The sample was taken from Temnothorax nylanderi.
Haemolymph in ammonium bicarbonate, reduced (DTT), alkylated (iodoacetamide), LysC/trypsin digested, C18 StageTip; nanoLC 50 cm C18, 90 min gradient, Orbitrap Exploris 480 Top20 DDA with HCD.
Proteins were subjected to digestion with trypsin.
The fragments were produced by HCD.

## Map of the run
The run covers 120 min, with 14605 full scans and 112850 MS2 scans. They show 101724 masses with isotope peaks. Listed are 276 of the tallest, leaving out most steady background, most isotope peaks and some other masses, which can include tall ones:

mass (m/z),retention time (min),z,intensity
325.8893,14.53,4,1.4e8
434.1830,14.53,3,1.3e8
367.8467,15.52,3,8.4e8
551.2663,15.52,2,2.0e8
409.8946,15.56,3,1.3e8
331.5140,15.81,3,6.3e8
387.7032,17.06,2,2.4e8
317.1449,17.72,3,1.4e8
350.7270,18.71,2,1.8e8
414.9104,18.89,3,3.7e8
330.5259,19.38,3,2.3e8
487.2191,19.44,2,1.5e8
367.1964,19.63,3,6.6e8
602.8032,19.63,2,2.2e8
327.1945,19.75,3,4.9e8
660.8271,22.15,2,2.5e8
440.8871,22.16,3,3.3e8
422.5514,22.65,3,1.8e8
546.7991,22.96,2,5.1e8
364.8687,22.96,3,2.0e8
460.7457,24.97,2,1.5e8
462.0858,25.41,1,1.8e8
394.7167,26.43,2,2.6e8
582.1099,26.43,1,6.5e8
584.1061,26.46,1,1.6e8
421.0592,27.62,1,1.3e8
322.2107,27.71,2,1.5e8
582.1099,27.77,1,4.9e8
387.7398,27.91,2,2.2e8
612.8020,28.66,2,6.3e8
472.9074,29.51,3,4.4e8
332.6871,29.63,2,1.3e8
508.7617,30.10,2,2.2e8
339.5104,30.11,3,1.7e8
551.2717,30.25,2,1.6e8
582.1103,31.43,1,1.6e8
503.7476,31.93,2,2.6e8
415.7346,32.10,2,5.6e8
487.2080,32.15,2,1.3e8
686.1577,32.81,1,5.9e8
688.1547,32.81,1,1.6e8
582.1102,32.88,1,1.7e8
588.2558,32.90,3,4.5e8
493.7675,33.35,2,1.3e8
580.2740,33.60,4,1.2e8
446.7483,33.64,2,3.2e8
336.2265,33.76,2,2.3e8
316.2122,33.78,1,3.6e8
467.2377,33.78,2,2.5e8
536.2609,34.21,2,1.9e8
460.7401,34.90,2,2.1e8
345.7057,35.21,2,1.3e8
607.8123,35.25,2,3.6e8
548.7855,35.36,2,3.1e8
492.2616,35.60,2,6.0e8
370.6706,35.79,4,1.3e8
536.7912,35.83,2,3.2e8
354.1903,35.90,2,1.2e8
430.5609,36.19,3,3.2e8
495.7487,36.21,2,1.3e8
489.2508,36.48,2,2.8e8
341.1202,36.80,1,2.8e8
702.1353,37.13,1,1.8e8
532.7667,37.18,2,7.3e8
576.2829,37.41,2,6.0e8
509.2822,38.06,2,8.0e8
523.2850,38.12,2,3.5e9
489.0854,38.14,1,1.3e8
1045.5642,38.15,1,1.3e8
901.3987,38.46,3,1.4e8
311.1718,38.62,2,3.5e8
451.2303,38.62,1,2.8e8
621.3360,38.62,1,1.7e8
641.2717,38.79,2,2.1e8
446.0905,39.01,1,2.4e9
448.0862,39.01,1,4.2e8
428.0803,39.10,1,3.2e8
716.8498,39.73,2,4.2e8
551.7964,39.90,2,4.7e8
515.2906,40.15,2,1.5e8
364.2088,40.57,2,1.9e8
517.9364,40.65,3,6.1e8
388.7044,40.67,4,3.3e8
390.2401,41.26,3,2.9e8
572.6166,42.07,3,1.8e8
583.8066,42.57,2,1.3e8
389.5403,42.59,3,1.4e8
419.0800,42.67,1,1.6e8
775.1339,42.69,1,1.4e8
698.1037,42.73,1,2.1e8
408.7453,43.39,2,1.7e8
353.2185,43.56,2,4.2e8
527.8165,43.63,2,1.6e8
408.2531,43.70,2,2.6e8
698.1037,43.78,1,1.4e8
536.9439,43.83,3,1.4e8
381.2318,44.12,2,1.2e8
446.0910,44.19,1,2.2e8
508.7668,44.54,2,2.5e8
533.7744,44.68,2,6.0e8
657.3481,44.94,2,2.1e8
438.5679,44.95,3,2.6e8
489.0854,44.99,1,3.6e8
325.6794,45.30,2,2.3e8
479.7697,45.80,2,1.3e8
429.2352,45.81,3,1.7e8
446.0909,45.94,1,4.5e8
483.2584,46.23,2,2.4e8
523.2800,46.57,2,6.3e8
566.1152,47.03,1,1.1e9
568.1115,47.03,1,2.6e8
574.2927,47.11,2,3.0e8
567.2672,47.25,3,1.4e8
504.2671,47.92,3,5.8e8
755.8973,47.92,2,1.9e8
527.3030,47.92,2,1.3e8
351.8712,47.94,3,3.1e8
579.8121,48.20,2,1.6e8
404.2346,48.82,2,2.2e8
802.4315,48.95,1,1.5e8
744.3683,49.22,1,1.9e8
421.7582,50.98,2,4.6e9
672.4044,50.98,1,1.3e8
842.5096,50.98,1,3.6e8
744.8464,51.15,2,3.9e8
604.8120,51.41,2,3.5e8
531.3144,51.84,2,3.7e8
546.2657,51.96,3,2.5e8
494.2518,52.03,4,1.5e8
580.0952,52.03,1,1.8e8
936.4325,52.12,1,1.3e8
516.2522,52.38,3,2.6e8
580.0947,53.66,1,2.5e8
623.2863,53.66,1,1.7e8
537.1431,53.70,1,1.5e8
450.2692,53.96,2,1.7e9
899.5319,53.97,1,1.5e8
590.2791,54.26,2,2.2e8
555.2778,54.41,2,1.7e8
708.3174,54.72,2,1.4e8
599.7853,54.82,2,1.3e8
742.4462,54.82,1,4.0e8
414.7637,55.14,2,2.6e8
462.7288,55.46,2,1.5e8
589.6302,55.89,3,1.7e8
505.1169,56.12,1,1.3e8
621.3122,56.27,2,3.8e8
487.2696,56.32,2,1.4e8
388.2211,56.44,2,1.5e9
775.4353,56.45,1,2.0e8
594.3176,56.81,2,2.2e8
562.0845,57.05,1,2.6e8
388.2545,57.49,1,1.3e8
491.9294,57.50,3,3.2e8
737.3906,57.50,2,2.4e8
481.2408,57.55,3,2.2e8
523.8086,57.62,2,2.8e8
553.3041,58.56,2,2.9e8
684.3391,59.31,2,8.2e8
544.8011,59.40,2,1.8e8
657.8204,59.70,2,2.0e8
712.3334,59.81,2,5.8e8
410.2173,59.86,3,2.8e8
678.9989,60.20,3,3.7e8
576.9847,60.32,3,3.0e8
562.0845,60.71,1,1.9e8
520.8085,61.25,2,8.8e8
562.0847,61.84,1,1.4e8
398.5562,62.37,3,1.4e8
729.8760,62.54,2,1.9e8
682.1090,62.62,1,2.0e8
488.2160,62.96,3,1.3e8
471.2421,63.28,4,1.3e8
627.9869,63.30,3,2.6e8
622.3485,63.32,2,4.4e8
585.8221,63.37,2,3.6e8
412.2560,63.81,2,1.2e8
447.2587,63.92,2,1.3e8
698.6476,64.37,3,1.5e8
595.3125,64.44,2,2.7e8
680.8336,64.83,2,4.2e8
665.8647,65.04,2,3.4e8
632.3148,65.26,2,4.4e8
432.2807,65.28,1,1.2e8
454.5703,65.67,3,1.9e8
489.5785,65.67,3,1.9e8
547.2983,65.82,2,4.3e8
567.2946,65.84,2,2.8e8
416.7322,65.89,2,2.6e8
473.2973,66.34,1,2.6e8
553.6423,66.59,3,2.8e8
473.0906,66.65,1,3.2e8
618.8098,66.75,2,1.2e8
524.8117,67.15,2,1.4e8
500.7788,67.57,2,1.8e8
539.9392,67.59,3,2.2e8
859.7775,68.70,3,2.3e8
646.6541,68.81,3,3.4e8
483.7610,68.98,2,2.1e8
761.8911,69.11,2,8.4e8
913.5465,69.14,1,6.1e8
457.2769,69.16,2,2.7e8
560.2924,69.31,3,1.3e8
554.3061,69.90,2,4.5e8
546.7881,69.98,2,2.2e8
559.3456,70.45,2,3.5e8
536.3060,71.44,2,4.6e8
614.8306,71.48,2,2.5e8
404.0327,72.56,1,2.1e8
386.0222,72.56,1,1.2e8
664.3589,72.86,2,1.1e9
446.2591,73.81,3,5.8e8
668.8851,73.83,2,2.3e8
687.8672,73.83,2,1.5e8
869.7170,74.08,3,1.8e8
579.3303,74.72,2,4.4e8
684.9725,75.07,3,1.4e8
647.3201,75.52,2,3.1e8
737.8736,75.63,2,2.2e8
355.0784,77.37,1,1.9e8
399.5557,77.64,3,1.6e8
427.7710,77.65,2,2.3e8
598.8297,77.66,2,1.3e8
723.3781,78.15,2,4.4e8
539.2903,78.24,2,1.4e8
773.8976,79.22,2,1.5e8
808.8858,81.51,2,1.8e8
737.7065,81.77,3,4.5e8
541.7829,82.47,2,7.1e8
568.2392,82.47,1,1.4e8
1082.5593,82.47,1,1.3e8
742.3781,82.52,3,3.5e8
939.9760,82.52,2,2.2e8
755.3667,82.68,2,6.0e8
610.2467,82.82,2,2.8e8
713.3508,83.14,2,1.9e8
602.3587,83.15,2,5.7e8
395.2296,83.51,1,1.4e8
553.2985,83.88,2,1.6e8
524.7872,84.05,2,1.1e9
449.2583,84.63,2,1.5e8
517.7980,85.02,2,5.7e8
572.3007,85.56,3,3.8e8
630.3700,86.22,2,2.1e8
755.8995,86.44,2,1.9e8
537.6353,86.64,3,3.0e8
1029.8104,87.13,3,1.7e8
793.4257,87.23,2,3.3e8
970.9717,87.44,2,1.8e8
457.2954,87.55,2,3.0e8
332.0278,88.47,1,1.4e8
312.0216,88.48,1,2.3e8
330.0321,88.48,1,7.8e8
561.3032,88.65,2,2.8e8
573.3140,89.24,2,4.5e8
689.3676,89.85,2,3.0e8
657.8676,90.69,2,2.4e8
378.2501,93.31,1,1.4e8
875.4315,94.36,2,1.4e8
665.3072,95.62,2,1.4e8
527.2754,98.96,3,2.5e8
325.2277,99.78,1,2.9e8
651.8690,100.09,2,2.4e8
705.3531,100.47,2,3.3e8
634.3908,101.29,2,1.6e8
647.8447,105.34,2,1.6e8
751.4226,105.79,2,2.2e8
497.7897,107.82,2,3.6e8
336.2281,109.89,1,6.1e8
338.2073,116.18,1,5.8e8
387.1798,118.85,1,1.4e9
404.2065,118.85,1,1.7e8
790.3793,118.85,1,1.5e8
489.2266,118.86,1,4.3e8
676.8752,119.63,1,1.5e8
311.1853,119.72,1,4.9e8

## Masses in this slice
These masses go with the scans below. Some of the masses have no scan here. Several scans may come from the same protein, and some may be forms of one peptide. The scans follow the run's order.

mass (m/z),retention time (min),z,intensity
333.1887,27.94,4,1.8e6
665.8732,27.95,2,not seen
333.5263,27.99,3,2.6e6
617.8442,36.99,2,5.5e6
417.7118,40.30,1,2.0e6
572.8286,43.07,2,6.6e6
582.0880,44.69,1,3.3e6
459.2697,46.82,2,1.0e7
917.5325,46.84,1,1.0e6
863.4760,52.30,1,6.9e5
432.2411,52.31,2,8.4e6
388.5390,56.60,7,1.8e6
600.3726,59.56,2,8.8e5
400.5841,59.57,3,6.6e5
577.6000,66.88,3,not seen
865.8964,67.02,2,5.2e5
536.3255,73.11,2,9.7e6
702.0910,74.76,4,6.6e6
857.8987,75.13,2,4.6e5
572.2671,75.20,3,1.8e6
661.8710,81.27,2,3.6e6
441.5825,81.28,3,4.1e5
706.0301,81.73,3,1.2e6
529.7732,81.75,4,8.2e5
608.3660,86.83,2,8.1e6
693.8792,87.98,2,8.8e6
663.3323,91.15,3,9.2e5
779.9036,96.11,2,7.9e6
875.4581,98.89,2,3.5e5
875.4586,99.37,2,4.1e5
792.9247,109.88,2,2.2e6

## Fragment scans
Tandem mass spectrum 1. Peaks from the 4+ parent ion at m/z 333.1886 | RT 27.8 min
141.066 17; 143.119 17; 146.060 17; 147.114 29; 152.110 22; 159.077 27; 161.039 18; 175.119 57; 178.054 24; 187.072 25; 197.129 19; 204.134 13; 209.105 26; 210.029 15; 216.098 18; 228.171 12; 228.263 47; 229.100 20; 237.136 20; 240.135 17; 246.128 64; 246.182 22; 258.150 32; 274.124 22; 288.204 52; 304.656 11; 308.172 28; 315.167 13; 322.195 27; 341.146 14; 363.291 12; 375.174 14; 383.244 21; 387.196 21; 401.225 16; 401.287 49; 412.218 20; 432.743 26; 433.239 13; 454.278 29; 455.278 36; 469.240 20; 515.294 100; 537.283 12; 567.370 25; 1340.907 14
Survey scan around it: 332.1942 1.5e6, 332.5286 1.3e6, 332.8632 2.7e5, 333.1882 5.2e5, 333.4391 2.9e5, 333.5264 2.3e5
First choice: C[+57.0215]ITNVVKPDRK
Probability correct: 80%
From: Fatty acid synthase (LOC112463257, A0A6J1QTV7, Temnothorax curvispinosus), if the peptide is right
Fragment matches: {"147.11": "y1", "152.11": "y2²⁺", "515.29": "y4", "258.15": "y4²⁺", "322.20": "y5²⁺", "274.12": "b2", "375.17": "b3", "246.13": "a2", "315.17": "int. TNV"}

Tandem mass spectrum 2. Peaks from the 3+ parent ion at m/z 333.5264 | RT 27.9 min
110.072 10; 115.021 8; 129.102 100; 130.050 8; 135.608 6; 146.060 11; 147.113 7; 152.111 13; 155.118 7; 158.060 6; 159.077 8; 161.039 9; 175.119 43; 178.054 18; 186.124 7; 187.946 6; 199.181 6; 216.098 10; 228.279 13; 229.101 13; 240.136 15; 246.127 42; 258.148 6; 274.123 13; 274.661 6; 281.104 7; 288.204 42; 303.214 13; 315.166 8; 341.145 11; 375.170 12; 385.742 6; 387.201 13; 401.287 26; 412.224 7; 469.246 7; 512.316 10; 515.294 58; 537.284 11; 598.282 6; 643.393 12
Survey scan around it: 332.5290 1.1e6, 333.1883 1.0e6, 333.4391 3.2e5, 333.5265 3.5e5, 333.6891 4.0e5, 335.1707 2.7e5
First choice: KEPGGEIIR
Probability correct: 50%
Alternatives: KEPGGELIR, probability 50%
From: Fatty acid synthase (LOC112463257, A0A6J1QTV7, Temnothorax curvispinosus)
Fragment matches for the leading candidate: {"175.12": "y1", "288.20": "y2", "401.29": "y3", "258.15": "b2", "412.22": "b4", "469.25": "b5", "598.28": "b6", "512.32": "y4-H2O", "240.14": "b2-H2O", "341.15": "int. EPGG"}

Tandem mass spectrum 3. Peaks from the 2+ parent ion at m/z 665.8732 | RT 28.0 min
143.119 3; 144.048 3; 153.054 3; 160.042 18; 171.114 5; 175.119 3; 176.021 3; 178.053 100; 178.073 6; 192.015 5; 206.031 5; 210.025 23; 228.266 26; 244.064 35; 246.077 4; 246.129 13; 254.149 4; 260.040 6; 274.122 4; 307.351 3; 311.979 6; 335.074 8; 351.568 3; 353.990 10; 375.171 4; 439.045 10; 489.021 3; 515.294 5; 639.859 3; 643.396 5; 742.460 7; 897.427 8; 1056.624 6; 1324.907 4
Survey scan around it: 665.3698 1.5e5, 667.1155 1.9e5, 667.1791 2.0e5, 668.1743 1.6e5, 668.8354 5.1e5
First choice: C[+57.0215]ITNVVKPDRK as its M+1 isotope
Probability correct: 90%
From: Fatty acid synthase (LOC112463257, A0A6J1QTV7, Temnothorax curvispinosus)
Fragment matches: {"515.29": "y4", "643.40": "y5", "742.46": "y6", "1056.62": "y9", "274.12": "b2", "375.17": "b3", "246.13": "a2"}

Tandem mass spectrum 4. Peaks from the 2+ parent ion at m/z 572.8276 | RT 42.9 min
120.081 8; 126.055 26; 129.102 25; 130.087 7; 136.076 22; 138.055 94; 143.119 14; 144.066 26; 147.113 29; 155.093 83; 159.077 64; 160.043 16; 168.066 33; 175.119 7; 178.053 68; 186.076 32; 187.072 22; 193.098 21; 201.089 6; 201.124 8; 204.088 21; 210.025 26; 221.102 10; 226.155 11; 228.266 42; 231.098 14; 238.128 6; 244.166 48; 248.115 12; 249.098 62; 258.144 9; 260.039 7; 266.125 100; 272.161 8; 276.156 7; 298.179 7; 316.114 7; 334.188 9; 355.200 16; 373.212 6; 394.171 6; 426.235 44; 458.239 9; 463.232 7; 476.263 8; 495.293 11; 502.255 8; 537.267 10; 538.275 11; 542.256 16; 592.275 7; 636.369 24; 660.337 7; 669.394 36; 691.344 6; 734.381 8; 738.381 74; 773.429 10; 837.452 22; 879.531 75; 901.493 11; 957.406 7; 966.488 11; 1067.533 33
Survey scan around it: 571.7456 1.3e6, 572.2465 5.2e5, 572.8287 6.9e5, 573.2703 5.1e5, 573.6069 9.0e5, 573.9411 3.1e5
First choice: HQPLPSLQPK
Probability correct: 99%
From: Fatty acid synthase (LOC112463257, A0A6J1QTV7, Temnothorax curvispinosus)
Fragment matches: {"147.11": "y1", "244.17": "y2", "669.39": "y6", "879.53": "y8", "266.13": "b2", "476.26": "b4", "773.43": "b7", "901.49": "b8", "129.10": "y1-H2O", "130.09": "y1-NH3", "226.16": "y2-H2O", "355.20": "y3-NH3", "495.29": "y9-H2O²⁺", "248.12": "b2-H2O", "249.10": "b2-NH3", "238.13": "a2", "298.18": "int. LPS", "426.24": "int. PSLQ", "636.37": "int. PLPSLQ"}

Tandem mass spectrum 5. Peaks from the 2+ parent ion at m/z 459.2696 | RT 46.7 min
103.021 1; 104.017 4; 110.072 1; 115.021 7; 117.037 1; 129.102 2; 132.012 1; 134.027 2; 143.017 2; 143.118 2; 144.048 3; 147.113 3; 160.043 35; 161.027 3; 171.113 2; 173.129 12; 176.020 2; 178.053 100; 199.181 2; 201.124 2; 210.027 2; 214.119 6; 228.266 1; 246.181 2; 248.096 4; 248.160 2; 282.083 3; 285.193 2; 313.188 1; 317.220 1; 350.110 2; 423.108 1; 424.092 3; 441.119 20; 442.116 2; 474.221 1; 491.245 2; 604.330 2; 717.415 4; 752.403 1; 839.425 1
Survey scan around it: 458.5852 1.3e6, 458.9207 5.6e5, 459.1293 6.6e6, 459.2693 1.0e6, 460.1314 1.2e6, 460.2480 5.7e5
First choice: SILIQDTK
Probability correct: 90%
From: Fatty acid synthase (LOC112463257, A0A6J1QTV7, Temnothorax curvispinosus)
Fragment matches: {"147.11": "y1", "248.16": "y2", "491.25": "y4", "604.33": "y5", "717.42": "y6", "201.12": "b2", "129.10": "y1-H2O", "474.22": "y4-NH3", "173.13": "a2"}

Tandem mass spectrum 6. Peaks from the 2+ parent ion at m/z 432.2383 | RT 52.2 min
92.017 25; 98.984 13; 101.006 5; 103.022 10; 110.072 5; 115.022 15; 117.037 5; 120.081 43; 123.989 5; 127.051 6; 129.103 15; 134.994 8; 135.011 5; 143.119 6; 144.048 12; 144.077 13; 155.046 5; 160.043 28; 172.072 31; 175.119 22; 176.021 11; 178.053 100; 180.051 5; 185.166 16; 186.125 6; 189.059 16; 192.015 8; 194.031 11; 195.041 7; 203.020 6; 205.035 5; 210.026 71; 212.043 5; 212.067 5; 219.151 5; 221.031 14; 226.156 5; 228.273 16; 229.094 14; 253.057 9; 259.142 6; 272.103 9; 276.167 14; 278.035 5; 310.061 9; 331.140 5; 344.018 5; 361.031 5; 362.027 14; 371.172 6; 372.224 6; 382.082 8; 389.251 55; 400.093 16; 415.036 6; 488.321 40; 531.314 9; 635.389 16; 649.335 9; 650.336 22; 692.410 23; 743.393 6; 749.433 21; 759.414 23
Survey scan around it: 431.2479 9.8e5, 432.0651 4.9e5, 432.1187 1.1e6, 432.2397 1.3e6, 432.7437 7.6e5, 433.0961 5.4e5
First choice: NGGFVLTR
Probability correct: 90%
From: Fatty acid synthase (LOC112463257, A0A6J1QTV7, Temnothorax curvispinosus)
Fragment matches: {"175.12": "y1", "276.17": "y2", "389.25": "y3", "488.32": "y4", "635.39": "y5", "692.41": "y6", "749.43": "y7", "172.07": "b2", "229.09": "b3", "259.14": "y2-NH3", "372.22": "y3-NH3", "155.05": "b2-NH3", "212.07": "b3-NH3", "144.08": "a2", "120.08": "immonium F"}

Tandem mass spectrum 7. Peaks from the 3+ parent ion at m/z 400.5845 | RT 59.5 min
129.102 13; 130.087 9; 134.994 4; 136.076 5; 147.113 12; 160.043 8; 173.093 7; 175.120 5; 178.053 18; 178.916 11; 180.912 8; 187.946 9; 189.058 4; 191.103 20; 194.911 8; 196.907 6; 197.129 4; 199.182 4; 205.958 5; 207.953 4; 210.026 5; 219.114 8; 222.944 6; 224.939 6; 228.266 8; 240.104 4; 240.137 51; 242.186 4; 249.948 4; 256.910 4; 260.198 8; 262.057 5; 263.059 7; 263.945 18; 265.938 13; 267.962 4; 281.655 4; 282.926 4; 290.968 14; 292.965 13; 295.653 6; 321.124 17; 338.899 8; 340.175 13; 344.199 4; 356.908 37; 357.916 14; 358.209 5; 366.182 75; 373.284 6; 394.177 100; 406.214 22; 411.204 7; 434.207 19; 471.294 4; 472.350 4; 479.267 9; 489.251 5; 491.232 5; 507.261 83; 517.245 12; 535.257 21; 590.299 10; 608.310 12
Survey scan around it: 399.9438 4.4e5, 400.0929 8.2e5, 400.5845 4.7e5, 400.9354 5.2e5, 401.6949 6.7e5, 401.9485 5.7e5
First choice: KTQLEQVLLK
Probability correct: 90%
From: Fatty acid synthase (LOC112463257, A0A6J1QTV7, Temnothorax curvispinosus)
Fragment matches: {"147.11": "y1", "260.20": "y2", "373.28": "y3", "472.35": "y4", "358.21": "b3", "471.29": "b4", "129.10": "y1-H2O", "130.09": "y1-NH3", "242.19": "y2-H2O"}

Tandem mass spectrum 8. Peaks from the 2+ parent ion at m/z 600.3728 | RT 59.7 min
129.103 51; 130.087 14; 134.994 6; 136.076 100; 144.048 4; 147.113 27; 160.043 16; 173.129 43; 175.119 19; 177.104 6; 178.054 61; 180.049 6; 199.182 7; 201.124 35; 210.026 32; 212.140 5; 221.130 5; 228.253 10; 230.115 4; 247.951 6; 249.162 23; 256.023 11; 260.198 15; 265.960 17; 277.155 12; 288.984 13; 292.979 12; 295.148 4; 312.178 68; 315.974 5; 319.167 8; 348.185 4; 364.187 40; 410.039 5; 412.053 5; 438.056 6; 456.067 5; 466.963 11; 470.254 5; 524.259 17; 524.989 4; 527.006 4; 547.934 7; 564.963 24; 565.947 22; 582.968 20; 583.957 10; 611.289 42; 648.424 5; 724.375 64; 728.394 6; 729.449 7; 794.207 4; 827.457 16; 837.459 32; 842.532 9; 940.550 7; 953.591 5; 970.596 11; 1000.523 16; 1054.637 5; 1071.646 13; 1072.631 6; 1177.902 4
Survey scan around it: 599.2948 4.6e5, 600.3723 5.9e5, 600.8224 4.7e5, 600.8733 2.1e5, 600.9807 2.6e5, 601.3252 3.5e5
First choice: KTQLEQVLLK
Probability correct: 90%
From: Fatty acid synthase (LOC112463257, A0A6J1QTV7, Temnothorax curvispinosus)
Fragment matches: {"147.11": "y1", "260.20": "y2", "729.45": "y6", "842.53": "y7", "970.60": "y8", "1071.65": "y9", "728.39": "b6", "827.46": "b7", "940.55": "b8", "129.10": "y1-H2O", "130.09": "y1-NH3", "212.14": "b2-H2O"}

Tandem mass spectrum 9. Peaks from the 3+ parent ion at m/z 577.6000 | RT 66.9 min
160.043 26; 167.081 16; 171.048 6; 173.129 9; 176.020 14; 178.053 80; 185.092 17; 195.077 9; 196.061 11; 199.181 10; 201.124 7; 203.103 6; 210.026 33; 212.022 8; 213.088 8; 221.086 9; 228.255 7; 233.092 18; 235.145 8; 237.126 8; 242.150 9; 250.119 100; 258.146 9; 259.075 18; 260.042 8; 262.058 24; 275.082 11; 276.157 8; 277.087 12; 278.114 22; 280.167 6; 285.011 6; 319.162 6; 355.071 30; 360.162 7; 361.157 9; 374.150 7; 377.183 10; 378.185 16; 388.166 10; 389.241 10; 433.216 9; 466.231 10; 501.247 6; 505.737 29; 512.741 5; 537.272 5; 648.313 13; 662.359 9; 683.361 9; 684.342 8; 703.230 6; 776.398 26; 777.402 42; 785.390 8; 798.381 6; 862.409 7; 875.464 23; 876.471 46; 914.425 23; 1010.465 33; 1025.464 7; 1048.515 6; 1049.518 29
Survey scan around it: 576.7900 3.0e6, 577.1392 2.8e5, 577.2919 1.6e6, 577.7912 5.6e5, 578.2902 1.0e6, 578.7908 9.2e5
First choice: EM[+15.9949]FPSIPDDHIGNSR
Probability correct: 90%
From: Fatty acid synthase (LOC112463257, A0A6J1QTV7, Temnothorax curvispinosus)
Fragment matches: {"433.22": "y4", "683.36": "y6", "798.38": "y7", "1010.47": "y9", "505.74": "y9²⁺", "277.09": "b2", "213.09": "b2-CH4SO", "259.08": "b2-H2O"}
Further peaks fit a co-eluting peptide: NYVNC[+57.0215]LLEK (2+, m/z 576.79): y2 276.16, b2 278.11, b3 377.18, y3 389.24, y5 662.36, y6 776.40, y7 875.46

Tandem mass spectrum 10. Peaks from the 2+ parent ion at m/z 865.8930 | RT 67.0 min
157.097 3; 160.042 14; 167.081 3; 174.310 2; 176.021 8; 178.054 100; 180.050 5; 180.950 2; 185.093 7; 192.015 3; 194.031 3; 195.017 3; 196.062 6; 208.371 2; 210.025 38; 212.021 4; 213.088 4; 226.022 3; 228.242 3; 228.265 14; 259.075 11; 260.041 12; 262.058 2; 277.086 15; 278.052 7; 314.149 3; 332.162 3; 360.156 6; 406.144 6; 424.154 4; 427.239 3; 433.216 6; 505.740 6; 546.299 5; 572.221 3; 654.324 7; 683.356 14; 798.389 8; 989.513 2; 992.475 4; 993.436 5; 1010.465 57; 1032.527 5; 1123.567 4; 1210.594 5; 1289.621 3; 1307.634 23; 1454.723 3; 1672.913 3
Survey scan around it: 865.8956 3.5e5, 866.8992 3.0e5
Same neutral mass as scan 9, in a different charge state and at about the same time. Recurring here: scan 9's b2, y4, y6, y7, y9 and y9²⁺.
First choice: EM[+15.9949]FPSIPDDHIGNSR
Probability correct: 99%
From: Fatty acid synthase (LOC112463257, A0A6J1QTV7, Temnothorax curvispinosus)
Fragment matches: {"433.22": "y4", "546.30": "y5", "683.36": "y6", "798.39": "y7", "1010.47": "y9", "505.74": "y9²⁺", "1123.57": "y10", "1210.59": "y11", "1307.63": "y12", "654.32": "y12²⁺", "1454.72": "y13", "277.09": "b2", "424.15": "b3", "993.44": "y9-NH3", "1289.62": "y12-H2O", "213.09": "b2-CH4SO", "259.08": "b2-H2O", "360.16": "b3-CH4SO", "406.14": "b3-H2O", "314.15": "int. FPS-H2O", "332.16": "int. FPS"}

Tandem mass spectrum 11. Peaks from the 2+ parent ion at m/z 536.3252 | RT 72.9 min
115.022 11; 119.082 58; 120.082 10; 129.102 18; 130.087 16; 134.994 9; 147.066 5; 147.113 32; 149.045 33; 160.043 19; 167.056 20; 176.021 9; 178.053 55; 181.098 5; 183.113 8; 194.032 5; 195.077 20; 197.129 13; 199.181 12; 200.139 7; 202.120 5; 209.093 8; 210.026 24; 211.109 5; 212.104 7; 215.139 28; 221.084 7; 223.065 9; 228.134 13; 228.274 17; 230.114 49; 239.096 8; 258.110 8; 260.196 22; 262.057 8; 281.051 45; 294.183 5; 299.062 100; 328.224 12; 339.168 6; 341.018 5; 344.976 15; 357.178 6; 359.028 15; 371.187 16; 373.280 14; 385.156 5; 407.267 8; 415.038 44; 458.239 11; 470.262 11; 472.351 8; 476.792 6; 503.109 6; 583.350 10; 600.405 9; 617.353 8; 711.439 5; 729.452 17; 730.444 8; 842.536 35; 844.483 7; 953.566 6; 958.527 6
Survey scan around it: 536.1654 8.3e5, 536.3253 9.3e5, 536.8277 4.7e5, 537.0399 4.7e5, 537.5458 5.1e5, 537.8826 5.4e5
Against scan 8, the neutral mass is about 128.10 Da lighter. Shared peaks include scan 8's y1, y2, y6 and y7.
First choice: TQLEQVLLK
Probability correct: 99%
From: Fatty acid synthase (LOC112463257, A0A6J1QTV7, Temnothorax curvispinosus)
Fragment matches: {"147.11": "y1", "260.20": "y2", "373.28": "y3", "472.35": "y4", "600.41": "y5", "729.45": "y6", "842.54": "y7", "230.11": "b2", "129.10": "y1-H2O", "130.09": "y1-NH3", "711.44": "y6-H2O", "953.57": "y8-NH3", "476.79": "y8-H2O²⁺", "212.10": "b2-H2O", "202.12": "a2", "339.17": "int. EQV-H2O", "357.18": "int. EQV", "470.26": "int. LEQV"}

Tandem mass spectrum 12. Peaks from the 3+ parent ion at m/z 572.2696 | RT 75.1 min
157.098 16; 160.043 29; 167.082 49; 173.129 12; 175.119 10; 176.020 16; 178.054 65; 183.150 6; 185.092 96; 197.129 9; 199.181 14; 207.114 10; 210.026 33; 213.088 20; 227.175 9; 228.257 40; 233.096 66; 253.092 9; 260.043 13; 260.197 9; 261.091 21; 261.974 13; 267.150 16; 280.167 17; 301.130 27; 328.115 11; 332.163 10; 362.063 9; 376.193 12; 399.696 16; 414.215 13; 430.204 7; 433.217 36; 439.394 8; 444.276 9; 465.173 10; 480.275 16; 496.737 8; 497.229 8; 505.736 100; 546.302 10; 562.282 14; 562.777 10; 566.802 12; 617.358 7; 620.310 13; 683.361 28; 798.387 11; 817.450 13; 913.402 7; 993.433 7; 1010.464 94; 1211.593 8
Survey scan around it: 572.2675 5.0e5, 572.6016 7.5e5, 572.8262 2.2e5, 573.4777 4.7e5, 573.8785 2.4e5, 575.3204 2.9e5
Compared with scan 10, the neutral mass is about 15.98 Da lighter. Recurring here: scan 10's y4, y5, y6, y7, y9 and y9²⁺.
First choice: EMFPSIPDDHIGNSR
Probability correct: 99%
From: Fatty acid synthase (LOC112463257, A0A6J1QTV7, Temnothorax curvispinosus)
Fragment matches: {"175.12": "y1", "376.19": "y3", "433.22": "y4", "546.30": "y5", "683.36": "y6", "798.39": "y7", "399.70": "y7²⁺", "913.40": "y8", "1010.46": "y9", "505.74": "y9²⁺", "562.28": "y10²⁺", "261.09": "b2", "993.43": "y9-NH3", "496.74": "y9-H2O²⁺", "497.23": "y9-NH3²⁺", "233.10": "a2", "328.12": "int. PDD", "332.16": "int. FPS", "465.17": "int. PDDH"}

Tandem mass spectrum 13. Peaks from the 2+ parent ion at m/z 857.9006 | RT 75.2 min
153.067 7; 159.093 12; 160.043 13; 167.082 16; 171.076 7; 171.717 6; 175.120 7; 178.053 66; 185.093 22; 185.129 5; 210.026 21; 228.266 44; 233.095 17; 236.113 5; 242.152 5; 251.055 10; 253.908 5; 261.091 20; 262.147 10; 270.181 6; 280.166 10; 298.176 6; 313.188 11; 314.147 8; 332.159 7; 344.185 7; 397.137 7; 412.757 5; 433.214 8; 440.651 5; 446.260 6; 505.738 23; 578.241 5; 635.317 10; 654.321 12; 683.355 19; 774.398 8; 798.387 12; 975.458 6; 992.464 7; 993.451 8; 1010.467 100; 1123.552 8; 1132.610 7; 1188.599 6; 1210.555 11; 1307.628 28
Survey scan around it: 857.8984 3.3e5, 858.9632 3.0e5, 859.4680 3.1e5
Same neutral mass as scan 12, at another charge and at about the same time. Shared peaks include that scan's b2, y1, y4, y6, y7, y9 and y9²⁺.
First choice: EMFPSIPDDHIGNSR
Probability correct: 99%
From: Fatty acid synthase (LOC112463257, A0A6J1QTV7, Temnothorax curvispinosus)
Fragment matches: {"175.12": "y1", "262.15": "y2", "433.21": "y4", "683.36": "y6", "798.39": "y7", "1010.47": "y9", "505.74": "y9²⁺", "1123.55": "y10", "1307.63": "y12", "654.32": "y12²⁺", "261.09": "b2", "992.46": "y9-H2O", "993.45": "y9-NH3", "233.10": "a2", "167.08": "int. PS-H2O", "185.09": "int. PS", "280.17": "int. PSI-H2O", "298.18": "int. PSI", "332.16": "int. FPS"}

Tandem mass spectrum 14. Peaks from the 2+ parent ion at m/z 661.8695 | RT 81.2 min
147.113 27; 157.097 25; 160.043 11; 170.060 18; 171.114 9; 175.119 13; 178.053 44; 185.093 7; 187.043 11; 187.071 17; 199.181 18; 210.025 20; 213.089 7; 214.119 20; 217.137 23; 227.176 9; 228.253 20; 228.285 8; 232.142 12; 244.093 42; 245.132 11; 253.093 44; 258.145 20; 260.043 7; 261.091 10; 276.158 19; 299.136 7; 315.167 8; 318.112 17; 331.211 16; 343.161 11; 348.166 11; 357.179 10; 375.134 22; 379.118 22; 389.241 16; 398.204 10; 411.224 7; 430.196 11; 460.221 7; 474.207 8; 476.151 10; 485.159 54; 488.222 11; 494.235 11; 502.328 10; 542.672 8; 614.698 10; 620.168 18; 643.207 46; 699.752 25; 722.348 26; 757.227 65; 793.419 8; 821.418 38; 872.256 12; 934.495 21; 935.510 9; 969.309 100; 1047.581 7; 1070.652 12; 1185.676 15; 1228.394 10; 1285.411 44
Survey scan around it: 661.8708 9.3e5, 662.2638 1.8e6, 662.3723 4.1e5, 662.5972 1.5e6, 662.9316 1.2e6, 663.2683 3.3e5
First choice: HDLQLDVILEK
Probability correct: 99%
From: Fatty acid synthase (LOC112463257, A0A6J1QTV7, Temnothorax curvispinosus)
Fragment matches: {"147.11": "y1", "276.16": "y2", "389.24": "y3", "502.33": "y4", "1070.65": "y9", "1185.68": "y10", "253.09": "b2", "494.24": "b4", "722.35": "b6", "821.42": "b7", "934.50": "b8", "1047.58": "b9", "258.15": "y2-H2O", "348.17": "b3-H2O", "793.42": "a7", "357.18": "int. DLQ"}

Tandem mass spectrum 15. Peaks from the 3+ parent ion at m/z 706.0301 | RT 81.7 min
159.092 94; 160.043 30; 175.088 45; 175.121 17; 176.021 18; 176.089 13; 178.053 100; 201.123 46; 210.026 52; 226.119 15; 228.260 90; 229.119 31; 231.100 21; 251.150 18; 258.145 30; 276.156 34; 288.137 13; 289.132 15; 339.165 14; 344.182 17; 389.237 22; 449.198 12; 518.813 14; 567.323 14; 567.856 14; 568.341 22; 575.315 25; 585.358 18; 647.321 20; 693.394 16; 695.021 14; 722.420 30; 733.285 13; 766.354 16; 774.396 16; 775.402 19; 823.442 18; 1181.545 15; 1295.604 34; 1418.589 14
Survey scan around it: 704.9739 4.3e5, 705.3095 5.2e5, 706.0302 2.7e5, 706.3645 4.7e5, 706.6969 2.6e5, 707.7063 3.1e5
First choice: KTEIIHVNNDEFTWLEK
Probability correct: 99%
From: Fatty acid synthase (LOC112463257, A0A6J1QTV7, Temnothorax curvispinosus)
Fragment matches: {"276.16": "y2", "389.24": "y3", "575.32": "y4", "823.44": "y6", "1181.55": "y9", "1295.60": "y10", "766.35": "y12²⁺", "585.36": "b5", "722.42": "b6", "647.32": "b11²⁺", "258.15": "y2-H2O", "568.34": "b5-NH3", "344.18": "int. TEI", "159.09": "immonium W"}

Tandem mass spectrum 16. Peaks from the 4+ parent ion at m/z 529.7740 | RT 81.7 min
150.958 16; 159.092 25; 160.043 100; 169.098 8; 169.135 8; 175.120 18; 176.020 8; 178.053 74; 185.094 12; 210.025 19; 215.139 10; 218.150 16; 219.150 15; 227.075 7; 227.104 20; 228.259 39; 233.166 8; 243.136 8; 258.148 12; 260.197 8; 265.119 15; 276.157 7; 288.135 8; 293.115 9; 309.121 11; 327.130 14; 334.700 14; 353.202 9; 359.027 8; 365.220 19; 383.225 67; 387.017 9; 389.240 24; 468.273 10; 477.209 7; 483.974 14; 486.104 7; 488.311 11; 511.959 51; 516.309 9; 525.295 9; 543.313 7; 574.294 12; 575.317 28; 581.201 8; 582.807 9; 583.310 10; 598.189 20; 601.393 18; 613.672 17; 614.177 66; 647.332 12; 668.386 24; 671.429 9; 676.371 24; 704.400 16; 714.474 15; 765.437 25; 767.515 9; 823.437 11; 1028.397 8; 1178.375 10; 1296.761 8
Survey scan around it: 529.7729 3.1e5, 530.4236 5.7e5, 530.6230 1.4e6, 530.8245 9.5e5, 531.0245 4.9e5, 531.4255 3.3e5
Same neutral mass as scan 15, at another charge and at about the same time. Shared peaks include scan 15's b11²⁺, y2, y3, y4 and y6.
First choice: KTEIIHVNNDEFTWLEK
Probability correct: 99%
From: Fatty acid synthase (LOC112463257, A0A6J1QTV7, Temnothorax curvispinosus)
Fragment matches: {"276.16": "y2", "389.24": "y3", "575.32": "y4", "676.37": "y5", "823.44": "y6", "468.27": "b8²⁺", "525.30": "b9²⁺", "582.81": "b10²⁺", "647.33": "b11²⁺", "258.15": "y2-H2O", "353.20": "b6-NH3²⁺", "574.29": "b10-NH3²⁺", "159.09": "immonium W", "583.31": "b10²⁺ iso1"}

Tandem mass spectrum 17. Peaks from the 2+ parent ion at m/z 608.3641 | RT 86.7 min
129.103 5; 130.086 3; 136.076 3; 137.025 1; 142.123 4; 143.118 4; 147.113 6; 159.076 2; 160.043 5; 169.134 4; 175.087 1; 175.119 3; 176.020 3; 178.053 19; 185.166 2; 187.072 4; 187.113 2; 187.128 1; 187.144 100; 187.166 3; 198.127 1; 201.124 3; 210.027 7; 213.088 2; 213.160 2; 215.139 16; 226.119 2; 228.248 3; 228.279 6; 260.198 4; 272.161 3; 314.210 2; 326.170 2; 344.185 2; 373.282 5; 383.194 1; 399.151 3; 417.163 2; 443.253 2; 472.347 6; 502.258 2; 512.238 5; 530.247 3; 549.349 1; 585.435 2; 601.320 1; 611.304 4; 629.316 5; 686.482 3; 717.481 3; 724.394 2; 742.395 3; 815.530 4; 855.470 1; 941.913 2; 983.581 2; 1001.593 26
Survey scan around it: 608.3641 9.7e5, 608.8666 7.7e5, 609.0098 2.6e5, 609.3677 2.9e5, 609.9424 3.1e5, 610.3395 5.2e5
First choice: TIGEETIVLLK
Probability correct: 99%
From: Fatty acid synthase (LOC112463257, A0A6J1QTV7, Temnothorax curvispinosus)
Fragment matches: {"147.11": "y1", "260.20": "y2", "373.28": "y3", "472.35": "y4", "585.44": "y5", "686.48": "y6", "815.53": "y7", "1001.59": "y9", "215.14": "b2", "272.16": "b3", "530.25": "b5", "129.10": "y1-H2O", "130.09": "y1-NH3", "983.58": "y9-H2O", "383.19": "b4-H2O", "512.24": "b5-H2O", "187.14": "a2", "159.08": "int. GE-CO", "185.17": "int. IV-CO", "187.07": "int. GE", "213.16": "int. IV", "314.21": "int. TIV", "326.17": "int. ETI-H2O", "344.19": "int. ETI", "417.16": "int. GEET", "443.25": "int. ETIV"}

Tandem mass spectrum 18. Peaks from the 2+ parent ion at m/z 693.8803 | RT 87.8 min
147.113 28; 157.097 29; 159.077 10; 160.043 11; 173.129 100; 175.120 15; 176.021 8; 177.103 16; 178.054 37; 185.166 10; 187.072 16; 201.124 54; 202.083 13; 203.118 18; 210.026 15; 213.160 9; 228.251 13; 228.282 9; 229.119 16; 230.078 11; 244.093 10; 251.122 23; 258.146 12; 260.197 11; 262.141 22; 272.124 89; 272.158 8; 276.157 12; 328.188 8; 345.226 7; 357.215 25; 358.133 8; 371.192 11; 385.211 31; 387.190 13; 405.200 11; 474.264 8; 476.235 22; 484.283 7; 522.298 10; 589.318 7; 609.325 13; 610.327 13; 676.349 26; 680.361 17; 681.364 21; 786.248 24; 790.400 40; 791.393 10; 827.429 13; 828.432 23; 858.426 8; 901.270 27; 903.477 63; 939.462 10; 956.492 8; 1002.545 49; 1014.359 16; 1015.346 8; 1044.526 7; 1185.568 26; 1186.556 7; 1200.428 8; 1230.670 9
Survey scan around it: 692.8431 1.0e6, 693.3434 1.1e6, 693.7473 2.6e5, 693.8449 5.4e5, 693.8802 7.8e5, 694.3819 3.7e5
First choice: GVDIVLNSLAEEK
Probability correct: 99%
From: Fatty acid synthase (LOC112463257, A0A6J1QTV7, Temnothorax curvispinosus)
Fragment matches: {"147.11": "y1", "276.16": "y2", "405.20": "y3", "476.24": "y4", "589.32": "y5", "676.35": "y6", "790.40": "y7", "903.48": "y8", "1002.55": "y9", "1230.67": "y11", "157.10": "b2", "272.12": "b3", "385.21": "b4", "484.28": "b5", "258.15": "y2-H2O", "387.19": "y3-H2O", "357.22": "a4", "272.16": "int. SLA", "328.19": "int. VDI"}

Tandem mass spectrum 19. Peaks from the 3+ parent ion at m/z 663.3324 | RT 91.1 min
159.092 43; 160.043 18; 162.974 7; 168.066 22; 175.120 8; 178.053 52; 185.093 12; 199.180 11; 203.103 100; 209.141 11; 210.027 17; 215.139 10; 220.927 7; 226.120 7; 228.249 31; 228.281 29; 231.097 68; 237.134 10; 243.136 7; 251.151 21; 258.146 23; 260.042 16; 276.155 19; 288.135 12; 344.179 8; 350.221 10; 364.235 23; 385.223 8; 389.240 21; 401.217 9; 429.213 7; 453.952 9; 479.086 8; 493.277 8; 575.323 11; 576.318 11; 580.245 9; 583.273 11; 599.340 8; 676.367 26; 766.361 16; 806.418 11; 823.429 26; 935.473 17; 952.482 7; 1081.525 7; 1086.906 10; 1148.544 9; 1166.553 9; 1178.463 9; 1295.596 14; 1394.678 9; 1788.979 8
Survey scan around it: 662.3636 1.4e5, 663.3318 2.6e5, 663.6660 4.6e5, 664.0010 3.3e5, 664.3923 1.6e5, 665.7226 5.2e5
Against scan 16, the neutral mass is about 128.09 Da lighter. The peaks in common include scan 16's y2, y3, y4, y5 and y6. Shifted by that mass, divided by the ion's charge: scan 16's b11²⁺ to 583.27 (b10²⁺ here).
First choice: TEIIHVNNDEFTWLEK
Probability correct: 99%
From: Fatty acid synthase (LOC112463257, A0A6J1QTV7, Temnothorax curvispinosus)
Fragment matches: {"276.16": "y2", "389.24": "y3", "575.32": "y4", "676.37": "y5", "823.43": "y6", "952.48": "y7", "1295.60": "y10", "1394.68": "y11", "766.36": "y12²⁺", "231.10": "b2", "344.18": "b3", "583.27": "b10²⁺", "258.15": "y2-H2O", "806.42": "y6-NH3", "576.32": "b5-H2O", "1148.54": "b10-NH3", "203.10": "a2", "209.14": "int. HV-CO", "215.14": "int. EI-CO", "237.13": "int. HV", "243.14": "int. EI", "251.15": "int. IH", "288.14": "int. TW", "350.22": "int. IHV", "364.24": "int. IIH", "401.22": "int. TWL", "429.21": "int. WLE", "493.28": "int. EIIH", "159.09": "immonium W"}

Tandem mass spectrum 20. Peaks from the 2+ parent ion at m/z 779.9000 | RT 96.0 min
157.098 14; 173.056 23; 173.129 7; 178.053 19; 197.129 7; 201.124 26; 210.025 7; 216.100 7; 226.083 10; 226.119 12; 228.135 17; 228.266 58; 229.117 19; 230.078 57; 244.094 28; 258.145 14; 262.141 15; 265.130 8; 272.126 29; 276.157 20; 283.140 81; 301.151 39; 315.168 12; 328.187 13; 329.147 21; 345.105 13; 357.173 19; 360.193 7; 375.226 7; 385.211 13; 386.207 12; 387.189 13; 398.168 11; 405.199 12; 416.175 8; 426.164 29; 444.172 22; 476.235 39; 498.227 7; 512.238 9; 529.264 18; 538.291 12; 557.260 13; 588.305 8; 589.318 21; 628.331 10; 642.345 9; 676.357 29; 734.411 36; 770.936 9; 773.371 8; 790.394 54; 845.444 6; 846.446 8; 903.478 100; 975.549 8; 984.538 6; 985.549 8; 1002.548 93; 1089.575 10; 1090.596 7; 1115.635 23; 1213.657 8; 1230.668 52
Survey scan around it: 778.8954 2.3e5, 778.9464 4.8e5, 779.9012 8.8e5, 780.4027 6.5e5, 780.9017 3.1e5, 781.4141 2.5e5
Compared with scan 18, this peptide measures about 172.04 Da heavier. Shared peaks include scan 18's y3, y4, y5, y6, y7, y8, y9 and y11. Moved by the same mass: that scan's b3 to 444.17 (b5 here), b4 to 557.26 (b6 here).
First choice: GDGVDIVLNSLAEEK
Probability correct: 99%
From: Fatty acid synthase (LOC112463257, A0A6J1QTV7, Temnothorax curvispinosus)
Fragment matches: {"276.16": "y2", "405.20": "y3", "476.24": "y4", "589.32": "y5", "676.36": "y6", "790.39": "y7", "903.48": "y8", "1002.55": "y9", "1115.64": "y10", "1230.67": "y11", "173.06": "b2", "230.08": "b3", "329.15": "b4", "444.17": "b5", "557.26": "b6", "258.15": "y2-H2O", "387.19": "y3-H2O", "773.37": "y7-NH3", "984.54": "y9-H2O", "426.16": "b5-H2O", "301.15": "a4", "529.26": "a6", "157.10": "int. GV", "173.13": "int. SL-CO", "201.12": "int. SL", "228.14": "int. LN", "229.12": "int. DI", "272.13": "int. DGV", "315.17": "int. LNS", "328.19": "int. VDI", "385.21": "int. GVDI", "386.21": "int. NSLA", "985.55": "y9-H2O iso1"}

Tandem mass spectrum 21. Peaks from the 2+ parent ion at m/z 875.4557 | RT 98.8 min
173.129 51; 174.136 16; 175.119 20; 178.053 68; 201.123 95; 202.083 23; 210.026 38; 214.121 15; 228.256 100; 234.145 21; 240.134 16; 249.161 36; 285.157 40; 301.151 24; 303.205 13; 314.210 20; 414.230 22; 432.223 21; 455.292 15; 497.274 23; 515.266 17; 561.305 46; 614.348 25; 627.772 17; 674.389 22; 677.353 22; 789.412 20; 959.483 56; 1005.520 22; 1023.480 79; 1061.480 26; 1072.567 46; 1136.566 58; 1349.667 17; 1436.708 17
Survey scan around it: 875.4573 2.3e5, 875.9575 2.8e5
First choice: SLLSNVISM[+15.9949]DINNVSK
Probability correct: 99%
From: Fatty acid synthase (LOC112463257, A0A6J1QTV7, Temnothorax curvispinosus)
Fragment matches: {"234.15": "y2", "561.31": "y5", "674.39": "y6", "789.41": "y7", "1023.48": "y9", "1136.57": "y10", "1349.67": "y12", "1436.71": "y13", "201.12": "b2", "314.21": "b3", "614.35": "b6", "959.48": "y9-CH4SO", "1072.57": "y10-CH4SO", "497.27": "b5-H2O", "173.13": "a2", "202.08": "int. SN", "214.12": "int. NV", "301.15": "int. SNV"}

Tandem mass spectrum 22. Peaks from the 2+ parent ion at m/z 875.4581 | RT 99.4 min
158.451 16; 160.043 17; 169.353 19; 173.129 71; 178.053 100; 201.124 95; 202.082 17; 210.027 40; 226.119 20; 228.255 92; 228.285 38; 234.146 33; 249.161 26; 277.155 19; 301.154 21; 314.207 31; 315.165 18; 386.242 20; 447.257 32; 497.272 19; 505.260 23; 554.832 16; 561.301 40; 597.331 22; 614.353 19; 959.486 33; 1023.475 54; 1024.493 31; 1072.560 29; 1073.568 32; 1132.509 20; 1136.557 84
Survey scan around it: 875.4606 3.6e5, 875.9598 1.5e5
The same precursor as scan 21. Recurring here: scan 21's b2, b3, b6, y2, y5, y9 and y10.
First choice: SLLSNVISM[+15.9949]DINNVSK
Probability correct: 90%
From: Fatty acid synthase (LOC112463257, A0A6J1QTV7, Temnothorax curvispinosus)
Fragment matches: {"234.15": "y2", "447.26": "y4", "561.30": "y5", "1023.48": "y9", "1136.56": "y10", "201.12": "b2", "314.21": "b3", "614.35": "b6", "959.49": "y9-CH4SO", "1072.56": "y10-CH4SO", "497.27": "b5-H2O", "597.33": "b6-NH3", "173.13": "a2", "202.08": "int. SN", "301.15": "int. SNV", "315.17": "int. LSN", "1073.57": "y10-CH4SO iso1"}

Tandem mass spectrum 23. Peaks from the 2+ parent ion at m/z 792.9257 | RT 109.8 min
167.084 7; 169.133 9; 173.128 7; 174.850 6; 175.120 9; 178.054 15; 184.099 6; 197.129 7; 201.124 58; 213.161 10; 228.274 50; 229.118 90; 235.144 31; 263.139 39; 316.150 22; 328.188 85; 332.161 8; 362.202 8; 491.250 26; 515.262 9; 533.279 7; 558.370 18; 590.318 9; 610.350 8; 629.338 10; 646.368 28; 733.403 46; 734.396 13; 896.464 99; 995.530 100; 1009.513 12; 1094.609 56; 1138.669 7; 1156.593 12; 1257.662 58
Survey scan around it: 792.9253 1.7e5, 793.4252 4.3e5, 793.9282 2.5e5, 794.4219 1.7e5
First choice: DLVYVVYSPLNFR
Probability correct: 99%
From: Fatty acid synthase (LOC112463257, A0A6J1QTV7, Temnothorax curvispinosus)
Fragment matches: {"175.12": "y1", "646.37": "y5", "733.40": "y6", "896.46": "y7", "995.53": "y8", "1094.61": "y9", "1257.66": "y10", "629.34": "y10²⁺", "229.12": "b2", "328.19": "b3", "491.25": "b4", "590.32": "b5", "201.12": "a2", "213.16": "int. LV", "235.14": "int. VY-CO", "263.14": "int. VY"}

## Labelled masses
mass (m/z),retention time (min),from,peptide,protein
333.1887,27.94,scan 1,C[+57.0215]ITNVVKPDRK (uncertain),"Fatty acid synthase (A0A6J1QTV7), if the peptide is right"
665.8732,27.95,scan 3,C[+57.0215]ITNVVKPDRK as its M+1 isotope,Fatty acid synthase (A0A6J1QTV7)
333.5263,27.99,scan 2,KEPGGEIIR (I or L uncertain),Fatty acid synthase (A0A6J1QTV7)
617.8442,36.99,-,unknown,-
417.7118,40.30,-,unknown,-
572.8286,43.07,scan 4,HQPLPSLQPK,Fatty acid synthase (A0A6J1QTV7)
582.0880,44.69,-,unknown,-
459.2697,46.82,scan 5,SILIQDTK,Fatty acid synthase (A0A6J1QTV7)
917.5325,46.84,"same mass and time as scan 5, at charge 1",SILIQDTK,Fatty acid synthase (A0A6J1QTV7)
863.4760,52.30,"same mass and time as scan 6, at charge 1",NGGFVLTR,Fatty acid synthase (A0A6J1QTV7)
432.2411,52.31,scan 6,NGGFVLTR,Fatty acid synthase (A0A6J1QTV7)
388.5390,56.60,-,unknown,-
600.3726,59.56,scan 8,KTQLEQVLLK,Fatty acid synthase (A0A6J1QTV7)
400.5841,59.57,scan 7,KTQLEQVLLK,Fatty acid synthase (A0A6J1QTV7)
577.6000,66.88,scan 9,EM[+15.9949]FPSIPDDHIGNSR,Fatty acid synthase (A0A6J1QTV7)
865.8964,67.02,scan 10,EM[+15.9949]FPSIPDDHIGNSR,Fatty acid synthase (A0A6J1QTV7)
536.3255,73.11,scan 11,TQLEQVLLK,Fatty acid synthase (A0A6J1QTV7)
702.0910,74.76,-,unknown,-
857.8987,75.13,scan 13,EMFPSIPDDHIGNSR,Fatty acid synthase (A0A6J1QTV7)
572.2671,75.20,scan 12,EMFPSIPDDHIGNSR,Fatty acid synthase (A0A6J1QTV7)
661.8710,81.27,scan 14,HDLQLDVILEK,Fatty acid synthase (A0A6J1QTV7)
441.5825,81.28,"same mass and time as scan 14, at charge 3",HDLQLDVILEK,Fatty acid synthase (A0A6J1QTV7)
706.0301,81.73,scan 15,KTEIIHVNNDEFTWLEK,Fatty acid synthase (A0A6J1QTV7)
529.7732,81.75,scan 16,KTEIIHVNNDEFTWLEK,Fatty acid synthase (A0A6J1QTV7)
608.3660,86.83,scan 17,TIGEETIVLLK,Fatty acid synthase (A0A6J1QTV7)
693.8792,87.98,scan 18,GVDIVLNSLAEEK,Fatty acid synthase (A0A6J1QTV7)
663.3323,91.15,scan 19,TEIIHVNNDEFTWLEK,Fatty acid synthase (A0A6J1QTV7)
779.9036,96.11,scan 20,GDGVDIVLNSLAEEK,Fatty acid synthase (A0A6J1QTV7)
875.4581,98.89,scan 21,SLLSNVISM[+15.9949]DINNVSK,Fatty acid synthase (A0A6J1QTV7)
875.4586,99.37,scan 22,SLLSNVISM[+15.9949]DINNVSK,Fatty acid synthase (A0A6J1QTV7)
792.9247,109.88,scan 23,DLVYVVYSPLNFR,Fatty acid synthase (A0A6J1QTV7)

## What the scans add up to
- Scans 2, 3, 4, 5, 6, 7, 8, 9, 10, 11, 12, 13, 14, 15, 16, 17, 18, 19, 20, 21, 22 and 23: 16 peptides of Fatty acid synthase (LOC112463257, A0A6J1QTV7, Temnothorax curvispinosus). These scans cover residues 1214-1229, 1247-1256, 1259-1266, 1281-1302, 1311-1327, 1364-1380, 1415-1424, 1457-1469, 1517-1527, 1606-1620 and 1634-1648 of its 2411 residues. Scan 1 may belong here too.